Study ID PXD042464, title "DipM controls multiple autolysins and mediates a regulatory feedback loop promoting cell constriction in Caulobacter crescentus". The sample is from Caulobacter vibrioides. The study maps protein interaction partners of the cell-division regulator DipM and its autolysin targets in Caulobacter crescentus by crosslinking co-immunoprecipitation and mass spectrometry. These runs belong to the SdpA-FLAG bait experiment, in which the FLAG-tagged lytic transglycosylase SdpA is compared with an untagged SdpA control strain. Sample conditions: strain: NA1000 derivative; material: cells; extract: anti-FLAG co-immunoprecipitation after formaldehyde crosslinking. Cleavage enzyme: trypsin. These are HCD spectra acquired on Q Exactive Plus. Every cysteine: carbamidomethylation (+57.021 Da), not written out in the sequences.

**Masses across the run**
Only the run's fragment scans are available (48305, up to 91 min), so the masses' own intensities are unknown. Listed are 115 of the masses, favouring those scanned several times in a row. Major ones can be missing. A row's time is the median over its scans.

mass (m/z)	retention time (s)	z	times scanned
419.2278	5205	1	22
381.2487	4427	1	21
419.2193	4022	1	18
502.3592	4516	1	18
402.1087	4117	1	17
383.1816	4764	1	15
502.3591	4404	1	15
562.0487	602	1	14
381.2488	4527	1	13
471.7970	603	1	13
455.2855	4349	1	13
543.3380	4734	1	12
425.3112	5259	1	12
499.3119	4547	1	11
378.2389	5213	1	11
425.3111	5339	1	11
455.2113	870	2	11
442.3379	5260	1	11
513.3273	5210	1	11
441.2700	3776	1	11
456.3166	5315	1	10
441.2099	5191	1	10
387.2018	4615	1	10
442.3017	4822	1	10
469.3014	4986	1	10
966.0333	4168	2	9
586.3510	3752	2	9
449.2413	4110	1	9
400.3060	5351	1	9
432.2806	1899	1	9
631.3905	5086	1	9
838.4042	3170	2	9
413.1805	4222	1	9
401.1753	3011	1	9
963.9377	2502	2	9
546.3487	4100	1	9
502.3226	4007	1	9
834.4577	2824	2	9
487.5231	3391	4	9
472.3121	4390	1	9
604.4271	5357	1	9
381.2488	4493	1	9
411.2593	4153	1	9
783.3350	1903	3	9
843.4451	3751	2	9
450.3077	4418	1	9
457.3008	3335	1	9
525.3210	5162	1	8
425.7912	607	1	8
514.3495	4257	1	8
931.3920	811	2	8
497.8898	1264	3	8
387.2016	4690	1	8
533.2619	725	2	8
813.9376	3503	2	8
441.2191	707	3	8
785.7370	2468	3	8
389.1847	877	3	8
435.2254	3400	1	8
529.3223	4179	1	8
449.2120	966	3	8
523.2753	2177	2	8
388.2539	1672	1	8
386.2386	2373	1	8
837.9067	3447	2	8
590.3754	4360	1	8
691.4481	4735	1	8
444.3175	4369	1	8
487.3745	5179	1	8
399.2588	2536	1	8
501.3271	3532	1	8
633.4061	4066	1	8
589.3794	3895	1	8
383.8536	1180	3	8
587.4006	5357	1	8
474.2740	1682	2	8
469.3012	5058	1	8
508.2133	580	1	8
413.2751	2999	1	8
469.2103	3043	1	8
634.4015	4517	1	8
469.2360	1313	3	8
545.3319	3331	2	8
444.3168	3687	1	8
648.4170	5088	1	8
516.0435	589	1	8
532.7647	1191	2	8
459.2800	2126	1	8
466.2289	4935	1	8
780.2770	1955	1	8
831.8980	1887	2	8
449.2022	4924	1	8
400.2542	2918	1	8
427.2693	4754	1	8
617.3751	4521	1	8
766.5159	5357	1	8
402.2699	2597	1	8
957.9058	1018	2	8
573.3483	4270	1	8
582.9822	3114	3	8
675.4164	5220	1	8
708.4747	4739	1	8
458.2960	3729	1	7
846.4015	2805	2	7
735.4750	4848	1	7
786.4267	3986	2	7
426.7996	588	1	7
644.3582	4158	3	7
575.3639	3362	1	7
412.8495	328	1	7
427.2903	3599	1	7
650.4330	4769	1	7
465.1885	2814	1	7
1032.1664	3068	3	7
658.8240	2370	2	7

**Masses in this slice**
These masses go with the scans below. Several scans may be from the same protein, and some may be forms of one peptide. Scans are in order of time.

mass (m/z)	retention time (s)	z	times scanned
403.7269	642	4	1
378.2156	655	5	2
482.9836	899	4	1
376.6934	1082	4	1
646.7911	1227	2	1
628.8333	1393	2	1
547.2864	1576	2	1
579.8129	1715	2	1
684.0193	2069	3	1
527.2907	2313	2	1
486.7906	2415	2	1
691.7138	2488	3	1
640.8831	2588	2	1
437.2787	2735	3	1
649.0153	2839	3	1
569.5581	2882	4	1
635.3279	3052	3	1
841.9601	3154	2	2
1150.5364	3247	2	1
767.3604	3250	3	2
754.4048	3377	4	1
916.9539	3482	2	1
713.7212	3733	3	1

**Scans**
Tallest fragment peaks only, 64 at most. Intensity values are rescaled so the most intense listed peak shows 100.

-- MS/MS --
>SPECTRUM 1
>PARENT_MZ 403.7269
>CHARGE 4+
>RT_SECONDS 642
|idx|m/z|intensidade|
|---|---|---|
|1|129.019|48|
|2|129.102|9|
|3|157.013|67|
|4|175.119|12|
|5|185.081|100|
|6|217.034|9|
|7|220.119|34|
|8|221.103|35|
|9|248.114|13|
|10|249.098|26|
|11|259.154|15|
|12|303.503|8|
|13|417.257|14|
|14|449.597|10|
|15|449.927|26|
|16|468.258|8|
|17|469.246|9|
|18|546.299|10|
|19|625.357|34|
Fragment ions: {"175.12": "y1", "417.26": "y4", "546.30": "y5", "625.36": "y11++", "449.60": "y12+++", "248.11": "b2-H2O", "249.10": "b2-NH3"}
First choice: QHPTVRPHLEGGKR
Reliability: highly likely
Source protein: Electron transfer flavoprotein-ubiquinone oxidoreductase (fzeA, A0A0H3C7Z9)

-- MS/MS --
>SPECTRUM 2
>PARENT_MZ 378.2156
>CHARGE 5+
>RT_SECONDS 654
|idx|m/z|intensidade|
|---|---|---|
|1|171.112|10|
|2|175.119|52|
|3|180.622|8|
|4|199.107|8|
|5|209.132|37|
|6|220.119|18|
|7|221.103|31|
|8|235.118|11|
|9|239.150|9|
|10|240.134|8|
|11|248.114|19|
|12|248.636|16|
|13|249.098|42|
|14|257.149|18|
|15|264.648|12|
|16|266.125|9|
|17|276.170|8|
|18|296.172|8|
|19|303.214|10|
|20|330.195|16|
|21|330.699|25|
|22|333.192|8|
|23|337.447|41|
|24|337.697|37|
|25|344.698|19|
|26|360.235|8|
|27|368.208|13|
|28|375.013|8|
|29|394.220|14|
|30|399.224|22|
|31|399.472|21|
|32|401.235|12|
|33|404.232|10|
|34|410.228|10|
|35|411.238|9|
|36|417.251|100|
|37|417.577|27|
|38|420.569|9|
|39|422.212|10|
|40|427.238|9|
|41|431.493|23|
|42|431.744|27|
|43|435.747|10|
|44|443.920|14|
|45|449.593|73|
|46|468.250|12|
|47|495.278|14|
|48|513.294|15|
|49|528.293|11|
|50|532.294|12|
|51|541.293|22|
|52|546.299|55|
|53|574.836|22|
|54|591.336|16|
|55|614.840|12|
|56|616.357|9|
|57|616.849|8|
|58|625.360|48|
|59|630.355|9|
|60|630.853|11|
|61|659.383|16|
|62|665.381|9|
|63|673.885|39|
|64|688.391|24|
Compared with scan 1, this peptide measures about 275.16 Da heavier. The peaks in common include that scan's y1, y5, y11++ and y12+++.
Fragment ions: {"175.12": "y1", "303.21": "y2", "360.24": "y3", "180.62": "y3++", "209.13": "y4++", "546.30": "y5", "659.38": "y6", "330.20": "y6++", "574.84": "y10++", "625.36": "y11++", "673.89": "y12++", "449.59": "y12+++", "495.28": "y13+++", "276.17": "b2", "404.23": "b3", "541.29": "b4", "614.84": "b10++", "410.23": "b10+++", "528.29": "y5-H2O", "264.65": "y5-H2O++", "616.36": "y11-H2O++", "616.85": "y11-NH3++", "513.29": "a4", "171.11": "int. PT-CO", "199.11": "int. PT", "235.12": "int. HP", "266.13": "int. QH", "394.22": "int. KQH", "688.39": "int. PTVRPH"}
First choice: FKQHPTVRPHLEGGKR
Reliability: almost certain
Source protein: Electron transfer flavoprotein-ubiquinone oxidoreductase (fzeA, A0A0H3C7Z9)

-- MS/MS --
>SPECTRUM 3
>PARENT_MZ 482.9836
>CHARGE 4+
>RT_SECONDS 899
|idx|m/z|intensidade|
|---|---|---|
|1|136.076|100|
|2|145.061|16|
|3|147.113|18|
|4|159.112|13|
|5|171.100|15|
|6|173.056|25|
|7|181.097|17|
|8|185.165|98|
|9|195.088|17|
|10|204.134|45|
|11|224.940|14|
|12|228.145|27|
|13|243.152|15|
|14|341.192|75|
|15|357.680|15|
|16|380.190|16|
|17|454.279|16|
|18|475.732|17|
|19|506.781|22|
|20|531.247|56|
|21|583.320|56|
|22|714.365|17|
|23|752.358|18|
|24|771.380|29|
Fragment ions: {"147.11": "y1", "204.13": "y2", "341.19": "y3", "171.10": "y3++", "454.28": "y4", "583.32": "y5", "714.37": "y6", "357.68": "y6++", "771.38": "y7", "173.06": "b2", "531.25": "b9++", "752.36": "b7-H2O", "145.06": "a2", "195.09": "int. HG", "380.19": "int. ELH", "136.08": "imm(Y)"}
First choice: DGEKKPDYQPGMELHGK
Reliability: almost certain
Source protein: Electron transfer flavoprotein-ubiquinone oxidoreductase (fzeA, A0A0H3C7Z9)

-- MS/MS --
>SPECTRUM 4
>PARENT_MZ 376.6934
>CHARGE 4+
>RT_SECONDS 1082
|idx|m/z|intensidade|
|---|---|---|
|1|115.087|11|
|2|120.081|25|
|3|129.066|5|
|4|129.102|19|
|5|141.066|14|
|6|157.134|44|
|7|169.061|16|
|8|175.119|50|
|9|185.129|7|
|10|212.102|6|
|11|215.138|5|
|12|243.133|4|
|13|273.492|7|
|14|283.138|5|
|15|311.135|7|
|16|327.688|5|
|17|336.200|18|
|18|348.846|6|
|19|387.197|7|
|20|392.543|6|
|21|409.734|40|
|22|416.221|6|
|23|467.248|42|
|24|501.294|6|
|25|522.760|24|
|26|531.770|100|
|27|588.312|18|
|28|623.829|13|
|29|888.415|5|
Fragment ions: {"175.12": "y1", "387.20": "y3", "336.20": "y5++", "409.73": "y6++", "273.49": "y6+++", "467.25": "y7++", "531.77": "y8++", "588.31": "y9++", "392.54": "y9+++", "623.83": "y10++", "416.22": "y10+++", "327.69": "y5-NH3++", "522.76": "y8-H2O++", "169.06": "b2-H2O", "311.14": "b4-H2O", "129.07": "int. GA", "157.13": "int. AI-CO", "185.13": "int. AI", "215.14": "int. IE-CO", "243.13": "int. IE", "120.08": "imm(F)"}
First choice: EGAAIEDFKRPDR
Reliability: almost certain
Source protein: UDP-glucose 6-dehydrogenase (CCNA_02465, A0A0H3C9U8)

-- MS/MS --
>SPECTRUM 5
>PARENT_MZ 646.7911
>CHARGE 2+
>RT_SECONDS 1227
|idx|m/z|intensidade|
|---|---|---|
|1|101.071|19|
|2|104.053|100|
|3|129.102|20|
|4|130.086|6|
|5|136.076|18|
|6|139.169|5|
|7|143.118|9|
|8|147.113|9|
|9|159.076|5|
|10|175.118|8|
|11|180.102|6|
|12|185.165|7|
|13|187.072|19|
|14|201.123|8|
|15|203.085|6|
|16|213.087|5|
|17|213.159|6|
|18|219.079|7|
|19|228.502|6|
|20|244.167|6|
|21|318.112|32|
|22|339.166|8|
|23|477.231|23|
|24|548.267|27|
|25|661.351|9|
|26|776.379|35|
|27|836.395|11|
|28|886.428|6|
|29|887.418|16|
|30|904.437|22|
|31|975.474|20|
Fragment ions: {"147.11": "y1", "477.23": "y5", "548.27": "y6", "661.35": "y7", "776.38": "y8", "904.44": "y9", "975.47": "y10", "187.07": "b2", "318.11": "b3", "129.10": "y1-H2O", "130.09": "y1-NH3", "886.43": "y9-H2O", "887.42": "y9-NH3", "159.08": "a2", "203.09": "int. MA", "101.07": "imm(Q)", "104.05": "imm(M)"}
First choice: ADMAQDLAGGSEK
Reliability: almost certain
Source protein: NAD(+) diphosphatase (CCNA_00267, A0A0H3C5J2)

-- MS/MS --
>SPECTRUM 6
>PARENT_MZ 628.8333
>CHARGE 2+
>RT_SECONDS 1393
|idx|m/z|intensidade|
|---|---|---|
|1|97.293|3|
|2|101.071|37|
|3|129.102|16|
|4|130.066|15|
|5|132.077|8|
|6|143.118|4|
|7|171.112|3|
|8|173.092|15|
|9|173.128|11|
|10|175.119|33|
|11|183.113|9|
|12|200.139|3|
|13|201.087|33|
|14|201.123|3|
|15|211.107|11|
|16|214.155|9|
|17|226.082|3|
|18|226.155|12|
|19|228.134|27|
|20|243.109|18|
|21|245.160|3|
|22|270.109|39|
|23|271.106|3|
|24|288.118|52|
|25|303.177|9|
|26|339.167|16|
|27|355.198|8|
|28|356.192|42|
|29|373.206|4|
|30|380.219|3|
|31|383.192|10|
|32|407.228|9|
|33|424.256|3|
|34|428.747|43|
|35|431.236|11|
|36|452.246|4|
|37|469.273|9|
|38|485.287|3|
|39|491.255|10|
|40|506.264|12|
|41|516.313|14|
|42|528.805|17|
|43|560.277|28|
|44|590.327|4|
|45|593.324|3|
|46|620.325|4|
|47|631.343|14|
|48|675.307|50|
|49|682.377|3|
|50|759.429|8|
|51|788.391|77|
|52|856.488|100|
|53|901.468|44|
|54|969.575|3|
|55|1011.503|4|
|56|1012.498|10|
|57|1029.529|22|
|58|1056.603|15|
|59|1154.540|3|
Fragment ions: {"175.12": "y1", "303.18": "y2", "431.24": "y3", "560.28": "y4", "675.31": "y5", "788.39": "y6", "901.47": "y7", "1029.53": "y8", "228.13": "b2", "356.19": "b3", "469.27": "b4", "1012.50": "y8-NH3", "506.26": "y8-H2O++", "211.11": "b2-NH3", "339.17": "b3-NH3", "452.25": "b4-NH3", "200.14": "a2", "620.33": "prec-NH3++", "243.11": "int. NQ", "101.07": "imm(Q)"}
First choice: LNQLLDEQQR
Reliability: almost certain
Source protein: tRNA-2-methylthio-N(6)-dimethylallyladenosine synthase (miaB, A0A0H3C5U7)
Another precursor seems to contribute: AESLPKDVIER (2+), giving b2 201.09, b3 288.12, y4 516.31, y5 631.34, y7 856.49, y8 969.58, y9 1056.60

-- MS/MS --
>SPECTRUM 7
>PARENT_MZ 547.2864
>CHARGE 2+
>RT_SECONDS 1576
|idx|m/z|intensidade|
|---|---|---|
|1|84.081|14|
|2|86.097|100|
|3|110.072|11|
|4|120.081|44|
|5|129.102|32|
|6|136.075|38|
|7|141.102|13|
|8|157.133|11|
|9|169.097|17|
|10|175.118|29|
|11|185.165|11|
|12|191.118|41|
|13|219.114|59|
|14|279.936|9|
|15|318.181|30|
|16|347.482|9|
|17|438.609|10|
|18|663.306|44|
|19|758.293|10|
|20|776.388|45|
Fragment ions: {"175.12": "y1", "663.31": "y7", "776.39": "y8", "219.11": "b2", "318.18": "b3", "191.12": "a2", "86.10": "imm(L/I)", "120.08": "imm(F)"}
First choice: AFVIASGDASR
Reliability: highly likely
Source protein: Non-motile and phage-resistance protein (pleC, P37894)

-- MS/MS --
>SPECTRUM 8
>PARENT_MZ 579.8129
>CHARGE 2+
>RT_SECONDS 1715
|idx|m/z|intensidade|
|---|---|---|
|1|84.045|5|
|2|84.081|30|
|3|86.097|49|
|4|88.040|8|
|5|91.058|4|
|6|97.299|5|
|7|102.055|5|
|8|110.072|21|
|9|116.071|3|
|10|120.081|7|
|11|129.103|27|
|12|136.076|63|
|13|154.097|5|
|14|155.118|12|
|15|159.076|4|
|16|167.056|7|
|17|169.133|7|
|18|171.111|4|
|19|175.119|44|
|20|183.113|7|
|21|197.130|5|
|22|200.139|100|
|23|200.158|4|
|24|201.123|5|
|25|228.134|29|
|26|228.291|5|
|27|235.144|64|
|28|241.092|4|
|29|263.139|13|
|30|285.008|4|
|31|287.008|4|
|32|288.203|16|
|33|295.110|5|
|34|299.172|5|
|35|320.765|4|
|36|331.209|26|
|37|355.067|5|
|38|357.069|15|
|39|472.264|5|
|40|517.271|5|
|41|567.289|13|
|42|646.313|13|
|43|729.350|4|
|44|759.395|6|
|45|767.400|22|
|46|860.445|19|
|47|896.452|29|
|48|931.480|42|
Fragment ions: {"175.12": "y1", "331.21": "y3", "517.27": "y5", "646.31": "y6", "759.40": "y7", "860.45": "y8", "931.48": "y9", "228.13": "b2", "299.17": "b3", "200.14": "a2", "84.05": "imm(E-H2O)", "86.10": "imm(L/I)", "88.04": "imm(D)", "102.06": "imm(E)"}
First choice: NIATLEADGVR
Reliability: highly likely
Source protein: Coenzyme A biosynthesis bifunctional protein CoaBC (coaBC, A0A0H3CEG5)

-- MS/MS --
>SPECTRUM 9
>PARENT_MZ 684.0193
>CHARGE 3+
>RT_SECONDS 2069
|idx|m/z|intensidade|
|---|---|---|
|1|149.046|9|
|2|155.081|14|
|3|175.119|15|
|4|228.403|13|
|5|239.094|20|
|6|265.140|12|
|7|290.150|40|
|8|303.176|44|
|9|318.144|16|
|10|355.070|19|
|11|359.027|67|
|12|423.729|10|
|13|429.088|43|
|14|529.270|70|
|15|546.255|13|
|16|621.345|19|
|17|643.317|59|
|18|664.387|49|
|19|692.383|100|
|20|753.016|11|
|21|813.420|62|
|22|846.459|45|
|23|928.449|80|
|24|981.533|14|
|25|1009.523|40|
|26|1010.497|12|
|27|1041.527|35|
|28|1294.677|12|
Fragment ions: {"175.12": "y1", "303.18": "y2", "529.27": "y4", "265.14": "y4++", "643.32": "y5", "813.42": "y7", "928.45": "y8", "1041.53": "y9", "621.35": "b7", "692.38": "b8", "846.46": "b10", "423.73": "b10++", "1009.52": "b11", "664.39": "a8", "155.08": "int. PG", "318.14": "int. PGY", "546.26": "int. PGYLD"}
First choice: ARPPAGAAPGYLDGLNPEQR
Reliability: almost certain
Source protein: DNA 3'-5' helicase (uvrD, A0A0H3C7U0)

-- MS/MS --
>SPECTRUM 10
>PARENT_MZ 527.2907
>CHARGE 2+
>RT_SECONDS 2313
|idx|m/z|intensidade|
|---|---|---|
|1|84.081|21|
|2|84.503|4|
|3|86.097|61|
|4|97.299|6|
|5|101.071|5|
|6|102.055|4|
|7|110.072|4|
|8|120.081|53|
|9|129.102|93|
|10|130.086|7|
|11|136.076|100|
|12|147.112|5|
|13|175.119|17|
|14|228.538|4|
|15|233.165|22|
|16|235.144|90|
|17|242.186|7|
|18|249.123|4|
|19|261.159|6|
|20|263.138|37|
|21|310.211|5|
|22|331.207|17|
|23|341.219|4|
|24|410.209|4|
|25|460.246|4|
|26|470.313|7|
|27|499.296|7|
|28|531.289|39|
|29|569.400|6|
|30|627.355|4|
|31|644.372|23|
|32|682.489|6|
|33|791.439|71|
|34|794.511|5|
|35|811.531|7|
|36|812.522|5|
Fragment ions: {"175.12": "y1", "331.21": "y3", "460.25": "y4", "531.29": "y5", "644.37": "y6", "791.44": "y7", "263.14": "b2", "410.21": "b3", "235.14": "a2", "233.17": "int. FI-CO", "261.16": "int. FI", "86.10": "imm(L/I)", "102.06": "imm(E)", "120.08": "imm(F)", "136.08": "imm(Y)"}
First choice: YVFIAEGVR
Reliability: almost certain
Source protein: Electron transfer flavoprotein-ubiquinone oxidoreductase (fzeA, A0A0H3C7Z9)

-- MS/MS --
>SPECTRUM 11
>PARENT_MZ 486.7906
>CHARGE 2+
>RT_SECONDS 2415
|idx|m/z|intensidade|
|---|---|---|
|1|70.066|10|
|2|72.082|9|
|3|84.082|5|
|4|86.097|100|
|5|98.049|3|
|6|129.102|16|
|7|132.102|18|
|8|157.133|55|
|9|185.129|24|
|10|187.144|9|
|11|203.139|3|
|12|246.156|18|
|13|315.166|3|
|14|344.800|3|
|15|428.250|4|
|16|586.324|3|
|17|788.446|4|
Fragment ions: {"132.10": "y1", "203.14": "y2", "788.45": "y8", "185.13": "b2", "157.13": "a2", "315.17": "int. ADK", "428.25": "int. LADK", "84.08": "imm(K-NH3)", "86.10": "imm(L/I)"}
First choice: ALADKISAAL
Reliability: highly likely
Source protein: Adenosine 5'-monophosphoramidase (CCNA_02555, A0A0H3CAT7)

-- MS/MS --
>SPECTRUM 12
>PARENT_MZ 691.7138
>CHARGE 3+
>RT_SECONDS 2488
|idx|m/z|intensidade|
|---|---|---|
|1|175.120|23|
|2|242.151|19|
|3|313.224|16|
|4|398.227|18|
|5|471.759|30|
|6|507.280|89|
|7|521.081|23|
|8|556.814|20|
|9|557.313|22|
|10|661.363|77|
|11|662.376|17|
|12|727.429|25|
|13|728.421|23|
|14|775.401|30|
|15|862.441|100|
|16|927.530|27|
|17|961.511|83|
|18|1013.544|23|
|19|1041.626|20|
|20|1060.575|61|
Fragment ions: {"175.12": "y1", "661.36": "y5", "775.40": "y6", "862.44": "y7", "961.51": "y8", "1060.58": "y9", "398.23": "b7++", "471.76": "b8++", "1013.54": "b9", "507.28": "b9++", "556.81": "b10++", "557.31": "y10-H2O++"}
First choice: KVRPDAQFAVVSNPEFLR
Reliability: highly likely
Source protein: UDP-glucose 6-dehydrogenase (CCNA_02465, A0A0H3C9U8)

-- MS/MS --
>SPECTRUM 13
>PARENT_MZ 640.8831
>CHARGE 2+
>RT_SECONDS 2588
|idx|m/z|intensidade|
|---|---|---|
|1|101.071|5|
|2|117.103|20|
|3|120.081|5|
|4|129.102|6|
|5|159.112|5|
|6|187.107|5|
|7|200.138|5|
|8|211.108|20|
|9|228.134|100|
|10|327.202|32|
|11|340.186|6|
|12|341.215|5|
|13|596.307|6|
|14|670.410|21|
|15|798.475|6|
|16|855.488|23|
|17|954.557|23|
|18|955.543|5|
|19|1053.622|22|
Fragment ions: {"670.41": "y6", "798.48": "y8", "855.49": "y9", "954.56": "y10", "1053.62": "y11", "228.13": "b2", "327.20": "b3", "129.10": "y1-H2O", "211.11": "b2-NH3", "200.14": "a2", "340.19": "int. PLE", "101.07": "imm(Q)"}
First choice: VQVVGGAPLEALK
Reliability: highly likely
Source protein: FMN-binding nitroreductase family enzyme (CCNA_00327, A0A0H3C5M4)

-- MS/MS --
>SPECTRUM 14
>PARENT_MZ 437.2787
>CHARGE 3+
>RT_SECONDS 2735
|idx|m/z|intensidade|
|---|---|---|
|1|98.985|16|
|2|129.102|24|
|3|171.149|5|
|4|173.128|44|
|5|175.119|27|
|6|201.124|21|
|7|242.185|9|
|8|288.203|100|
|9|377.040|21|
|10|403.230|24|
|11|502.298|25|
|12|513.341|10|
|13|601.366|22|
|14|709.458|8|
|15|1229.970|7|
Fragment ions: {"175.12": "y1", "288.20": "y2", "403.23": "y3", "502.30": "y4", "601.37": "y5", "201.12": "b2", "513.34": "b5", "709.46": "b7", "173.13": "a2", "242.19": "int. LK"}
First choice: SLLKAPVVVDLR
Reliability: almost certain
Source protein: UDP-glucose 6-dehydrogenase (CCNA_02465, A0A0H3C9U8)

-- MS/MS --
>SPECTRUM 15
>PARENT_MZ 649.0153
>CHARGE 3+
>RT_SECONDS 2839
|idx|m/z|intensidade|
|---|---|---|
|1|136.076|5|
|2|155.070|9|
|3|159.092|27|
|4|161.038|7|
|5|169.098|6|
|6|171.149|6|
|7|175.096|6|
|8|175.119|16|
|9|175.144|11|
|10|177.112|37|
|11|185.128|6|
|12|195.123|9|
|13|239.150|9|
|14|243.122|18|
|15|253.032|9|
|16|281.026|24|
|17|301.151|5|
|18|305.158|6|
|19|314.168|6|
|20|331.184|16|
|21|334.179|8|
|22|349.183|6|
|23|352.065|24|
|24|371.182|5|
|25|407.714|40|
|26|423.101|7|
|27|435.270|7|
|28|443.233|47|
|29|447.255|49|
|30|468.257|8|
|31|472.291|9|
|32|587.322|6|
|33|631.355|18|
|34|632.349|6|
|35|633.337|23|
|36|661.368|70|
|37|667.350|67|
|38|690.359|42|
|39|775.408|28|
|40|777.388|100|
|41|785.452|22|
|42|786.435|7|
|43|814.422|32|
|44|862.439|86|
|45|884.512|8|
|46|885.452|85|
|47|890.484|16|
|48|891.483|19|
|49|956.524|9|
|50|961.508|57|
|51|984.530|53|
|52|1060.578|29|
Against scan 12, this peptide measures about 128.10 Da lighter. Recurring here: scan 12's y1, y5, y6, y7, y8 and y9. Shifted by that mass, divided by the ion's charge: that scan's b7++ to 334.18 (b6++ here), b8++ to 407.71 (b7++ here), b9 to 885.45 (b8 here), b9++ to 443.23 (b8++ here).
Fragment ions: {"175.12": "y1", "435.27": "y3", "661.37": "y5", "331.18": "y5++", "775.41": "y6", "862.44": "y7", "961.51": "y8", "1060.58": "y9", "468.26": "b4", "667.35": "b6", "334.18": "b6++", "814.42": "b7", "407.71": "b7++", "885.45": "b8", "443.23": "b8++", "984.53": "b9", "239.15": "b2-NH3", "956.52": "a9", "301.15": "int. VSN"}
First choice: VRPDAQFAVVSNPEFLR
Reliability: almost certain
Source protein: UDP-glucose 6-dehydrogenase (CCNA_02465, A0A0H3C9U8)

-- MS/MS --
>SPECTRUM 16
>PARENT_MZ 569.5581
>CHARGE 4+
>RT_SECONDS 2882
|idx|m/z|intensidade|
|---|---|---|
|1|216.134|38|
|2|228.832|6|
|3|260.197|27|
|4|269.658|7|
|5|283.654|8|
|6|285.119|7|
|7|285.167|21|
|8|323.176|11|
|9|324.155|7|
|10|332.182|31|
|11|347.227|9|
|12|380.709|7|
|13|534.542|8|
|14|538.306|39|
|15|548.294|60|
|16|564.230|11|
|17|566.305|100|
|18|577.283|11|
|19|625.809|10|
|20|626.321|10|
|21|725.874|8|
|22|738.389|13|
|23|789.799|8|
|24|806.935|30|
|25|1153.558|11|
Fragment ions: {"260.20": "y2", "347.23": "y3", "806.94": "y15++", "285.17": "b3", "566.31": "b6", "283.65": "b6++", "332.18": "b7++", "380.71": "b8++", "548.29": "b6-H2O", "323.18": "b7-H2O++", "538.31": "a6", "216.13": "int. SK", "324.16": "int. PPE"}
First choice: AGRPPSPPESGPRFPAVDLSKL
Reliability: highly likely
Source protein: Zn-dependent hydrolase, glyoxalase II family (CCNA_00483, A0A0H3C6Y7)

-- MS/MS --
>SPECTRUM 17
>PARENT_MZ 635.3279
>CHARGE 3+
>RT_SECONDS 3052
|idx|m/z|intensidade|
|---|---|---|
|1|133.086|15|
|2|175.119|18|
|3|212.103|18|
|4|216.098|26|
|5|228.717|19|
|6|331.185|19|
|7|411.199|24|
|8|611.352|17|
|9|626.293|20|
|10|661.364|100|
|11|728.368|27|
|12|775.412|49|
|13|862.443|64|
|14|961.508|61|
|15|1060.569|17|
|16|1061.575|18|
Fragment ions: {"175.12": "y1", "661.36": "y5", "331.19": "y5++", "775.41": "y6", "862.44": "y7", "961.51": "y8", "1060.57": "y9", "216.10": "b2", "626.29": "b6", "212.10": "int. NP", "411.20": "int. PNAQ", "1061.58": "y9 M+1"}
First choice: TNPNAQFAVVSNPEFLR
Reliability: almost certain
Source protein: a variant or close relative of UDP-glucose 6-dehydrogenase (CCNA_02465, A0A0H3C9U8)

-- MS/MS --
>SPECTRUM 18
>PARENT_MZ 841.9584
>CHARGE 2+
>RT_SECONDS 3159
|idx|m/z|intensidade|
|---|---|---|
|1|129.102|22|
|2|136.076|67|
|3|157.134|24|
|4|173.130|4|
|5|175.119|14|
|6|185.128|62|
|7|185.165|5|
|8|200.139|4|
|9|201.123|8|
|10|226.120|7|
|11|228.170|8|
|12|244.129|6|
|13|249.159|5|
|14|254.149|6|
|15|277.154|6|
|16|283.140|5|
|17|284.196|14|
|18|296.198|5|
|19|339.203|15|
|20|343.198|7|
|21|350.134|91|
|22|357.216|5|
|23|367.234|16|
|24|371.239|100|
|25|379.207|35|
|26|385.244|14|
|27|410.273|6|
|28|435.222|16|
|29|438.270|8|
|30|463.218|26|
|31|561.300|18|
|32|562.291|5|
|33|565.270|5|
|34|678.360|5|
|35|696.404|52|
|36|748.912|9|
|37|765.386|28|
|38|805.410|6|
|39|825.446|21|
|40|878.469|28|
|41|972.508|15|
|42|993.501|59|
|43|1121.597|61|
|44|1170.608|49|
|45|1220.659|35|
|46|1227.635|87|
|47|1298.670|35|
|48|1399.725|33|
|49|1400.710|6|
Fragment ions: {"175.12": "y1", "371.24": "y3", "696.40": "y6", "825.45": "y7", "972.51": "y8", "1170.61": "y10", "1227.64": "y11", "1298.67": "y12", "1399.73": "y13", "185.13": "b2", "284.20": "b3", "385.24": "b4", "367.23": "b4-H2O", "438.27": "b5-H2O", "157.13": "a2", "173.13": "int. VT-CO", "201.12": "int. VT", "226.12": "int. AGP"}
First choice: ALVTAGPTFEPIDPVR
Reliability: almost certain
Source protein: Coenzyme A biosynthesis bifunctional protein CoaBC (coaBC, A0A0H3CEG5)

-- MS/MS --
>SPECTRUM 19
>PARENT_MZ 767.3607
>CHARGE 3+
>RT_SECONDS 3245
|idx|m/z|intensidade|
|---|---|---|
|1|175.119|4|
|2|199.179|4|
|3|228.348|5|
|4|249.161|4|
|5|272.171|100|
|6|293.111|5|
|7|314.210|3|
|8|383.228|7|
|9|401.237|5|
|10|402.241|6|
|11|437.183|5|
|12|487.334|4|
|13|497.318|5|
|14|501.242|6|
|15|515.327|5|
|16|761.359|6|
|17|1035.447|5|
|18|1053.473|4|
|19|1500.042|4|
Fragment ions: {"175.12": "y1", "272.17": "y2", "501.24": "y5", "1035.45": "y9", "437.18": "b3", "761.36": "b7", "1053.47": "b9", "249.16": "a2", "293.11": "int. YE"}
First choice: LYCPAGVYEVLYNEQGGDPR
Reliability: highly likely
Source protein: Electron transfer flavoprotein-ubiquinone oxidoreductase (fzeA, A0A0H3C7Z9)

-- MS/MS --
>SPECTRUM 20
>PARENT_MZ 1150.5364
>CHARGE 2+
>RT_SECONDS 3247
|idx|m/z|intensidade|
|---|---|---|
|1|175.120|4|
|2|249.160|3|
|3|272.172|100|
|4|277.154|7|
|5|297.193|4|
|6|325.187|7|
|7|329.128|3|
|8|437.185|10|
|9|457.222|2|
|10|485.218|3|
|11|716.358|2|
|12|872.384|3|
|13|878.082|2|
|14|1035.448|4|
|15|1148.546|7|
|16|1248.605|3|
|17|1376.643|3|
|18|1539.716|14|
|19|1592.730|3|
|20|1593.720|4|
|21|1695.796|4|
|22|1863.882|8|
Same neutral mass as scan 19, in a different charge state and at about the same time. Shared peaks include scan 19's b3, y1, y2 and y9.
Fragment ions: {"175.12": "y1", "272.17": "y2", "872.38": "y8", "1035.45": "y9", "1376.64": "y12", "1539.72": "y13", "1695.80": "y15", "1863.88": "y17", "277.15": "b2", "437.19": "b3", "249.16": "a2", "325.19": "int. PAGV", "329.13": "int. CPA"}
First choice: LYCPAGVYEVLYNEQGGDPR
Reliability: almost certain
Source protein: Electron transfer flavoprotein-ubiquinone oxidoreductase (fzeA, A0A0H3C7Z9)

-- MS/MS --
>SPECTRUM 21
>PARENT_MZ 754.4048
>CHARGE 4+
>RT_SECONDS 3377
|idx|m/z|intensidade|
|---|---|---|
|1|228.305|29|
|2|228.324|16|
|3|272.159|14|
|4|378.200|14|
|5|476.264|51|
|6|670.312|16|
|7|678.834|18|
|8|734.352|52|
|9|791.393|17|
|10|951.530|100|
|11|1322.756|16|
Fragment ions: {"378.20": "y7++", "951.53": "y9", "476.26": "y9++", "670.31": "b13++", "734.35": "b14++", "272.16": "y3-NH3"}
First choice: SPYLQAVHAEGGEQLIGTIVPVHIESAAK
Reliability: about even
Source protein: tRNA-2-methylthio-N(6)-dimethylallyladenosine synthase (miaB, A0A0H3C5U7), if the peptide is right

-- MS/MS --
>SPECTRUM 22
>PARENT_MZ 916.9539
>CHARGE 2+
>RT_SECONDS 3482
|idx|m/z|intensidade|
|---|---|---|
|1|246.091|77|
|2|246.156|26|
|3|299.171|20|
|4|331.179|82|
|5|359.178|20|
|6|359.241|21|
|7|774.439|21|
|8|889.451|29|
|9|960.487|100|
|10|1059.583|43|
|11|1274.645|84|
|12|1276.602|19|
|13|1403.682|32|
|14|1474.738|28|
Fragment ions: {"246.16": "y2", "359.24": "y3", "774.44": "y7", "889.45": "y8", "960.49": "y9", "1059.58": "y10", "1274.65": "y12", "1403.68": "y13", "1474.74": "y14", "246.09": "b3", "359.18": "b4", "331.18": "a4", "299.17": "int. QVA"}
First choice: MGGIAESQVADCIAAIAR
Reliability: almost certain
Source protein: Phosphate-specific transport system accessory protein PhoU homolog (phoU, B8GYG5)

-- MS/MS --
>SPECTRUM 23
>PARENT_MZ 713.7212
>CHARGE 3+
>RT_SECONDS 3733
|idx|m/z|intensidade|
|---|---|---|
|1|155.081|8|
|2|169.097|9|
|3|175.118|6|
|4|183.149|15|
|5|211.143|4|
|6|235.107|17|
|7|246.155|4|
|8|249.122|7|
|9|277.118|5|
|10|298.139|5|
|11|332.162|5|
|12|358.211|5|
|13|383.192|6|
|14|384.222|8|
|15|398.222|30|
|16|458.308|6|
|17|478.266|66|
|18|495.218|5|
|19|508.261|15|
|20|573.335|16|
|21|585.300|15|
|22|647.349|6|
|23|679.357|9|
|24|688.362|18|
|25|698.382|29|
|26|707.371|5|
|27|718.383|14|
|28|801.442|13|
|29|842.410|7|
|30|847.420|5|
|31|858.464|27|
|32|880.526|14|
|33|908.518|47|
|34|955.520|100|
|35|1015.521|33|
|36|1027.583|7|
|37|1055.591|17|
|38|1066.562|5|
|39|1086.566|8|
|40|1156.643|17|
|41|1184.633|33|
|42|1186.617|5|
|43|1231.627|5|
Fragment ions: {"175.12": "y1", "246.16": "y2", "458.31": "y4", "573.34": "y5", "688.36": "y6", "801.44": "y7", "858.46": "y8", "955.52": "y9", "478.27": "y9++", "1231.63": "y11", "585.30": "b5", "698.38": "b6", "398.22": "b7++", "908.52": "b8", "1055.59": "b9", "1184.63": "b10", "1066.56": "y10-H2O", "880.53": "a8", "155.08": "int. PG", "183.15": "int. IP-CO", "211.14": "int. IP", "249.12": "int. FE-CO", "277.12": "int. FE", "358.21": "int. PIF", "383.19": "int. PGLD"}
First choice: LERGEIPIFEPGLDDLVAR
Reliability: almost certain
Source protein: UDP-glucose 6-dehydrogenase (CCNA_02465, A0A0H3C9U8)
Another precursor seems to contribute: YALPAYYIVAPAEASSNLAR (3+), giving b2 235.11, y6 647.35, y7 718.38, b7 842.41, y8 847.42, y10 1015.52

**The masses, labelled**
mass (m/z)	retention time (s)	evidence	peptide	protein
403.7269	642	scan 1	QHPTVRPHLEGGKR	fzeA
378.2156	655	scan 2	FKQHPTVRPHLEGGKR	fzeA
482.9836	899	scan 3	DGEKKPDYQPGMELHGK	fzeA
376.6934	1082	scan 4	EGAAIEDFKRPDR	UDP-glucose 6-dehydrogenase (A0A0H3C9U8)
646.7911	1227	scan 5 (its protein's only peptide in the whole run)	ADMAQDLAGGSEK	NAD(+) diphosphatase (A0A0H3C5J2) (rests on one peptide)
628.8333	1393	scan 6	LNQLLDEQQR	miaB
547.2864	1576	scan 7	AFVIASGDASR	pleC
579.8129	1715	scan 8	NIATLEADGVR	coaBC
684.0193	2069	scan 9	ARPPAGAAPGYLDGLNPEQR	uvrD
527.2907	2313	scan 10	YVFIAEGVR	fzeA
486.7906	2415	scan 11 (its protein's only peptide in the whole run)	ALADKISAAL	Adenosine 5'-monophosphoramidase (A0A0H3CAT7) (rests on one peptide)
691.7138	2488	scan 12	KVRPDAQFAVVSNPEFLR	UDP-glucose 6-dehydrogenase (A0A0H3C9U8)
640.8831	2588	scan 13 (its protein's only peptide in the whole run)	VQVVGGAPLEALK	FMN-binding nitroreductase family enzyme (A0A0H3C5M4) (rests on one peptide)
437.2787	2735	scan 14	SLLKAPVVVDLR	UDP-glucose 6-dehydrogenase (A0A0H3C9U8)
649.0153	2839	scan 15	VRPDAQFAVVSNPEFLR	UDP-glucose 6-dehydrogenase (A0A0H3C9U8)
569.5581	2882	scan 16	AGRPPSPPESGPRFPAVDLSKL	Zn-dependent hydrolase, glyoxalase II family (A0A0H3C6Y7)
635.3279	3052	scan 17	TNPNAQFAVVSNPEFLR	a variant or close relative of UDP-glucose 6-dehydrogenase (A0A0H3C9U8)
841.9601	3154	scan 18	ALVTAGPTFEPIDPVR	coaBC
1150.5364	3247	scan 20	LYCPAGVYEVLYNEQGGDPR	fzeA
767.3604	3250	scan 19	LYCPAGVYEVLYNEQGGDPR	fzeA
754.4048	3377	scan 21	SPYLQAVHAEGGEQLIGTIVPVHIESAAK (uncertain)	miaB, if the peptide is right
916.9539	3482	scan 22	MGGIAESQVADCIAAIAR	phoU
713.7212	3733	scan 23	LERGEIPIFEPGLDDLVAR	UDP-glucose 6-dehydrogenase (A0A0H3C9U8)

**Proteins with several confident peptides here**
- Scans 1, 2, 3, 10, 19 and 20: 5 peptides of Electron transfer flavoprotein-ubiquinone oxidoreductase (fzeA, A0A0H3C7Z9). These scans cover residues 168-193, 285-300 and 500-519 of its 558 residues.
- Scans 4, 12, 14, 15, 17 and 23: 6 peptides of UDP-glucose 6-dehydrogenase (CCNA_02465, A0A0H3C9U8) or of its close relatives.
- Scans 8 and 18: 2 peptides of Coenzyme A biosynthesis bifunctional protein CoaBC (coaBC, A0A0H3CEG5). These scans cover residues 135-145 and 191-206 of its 398 residues.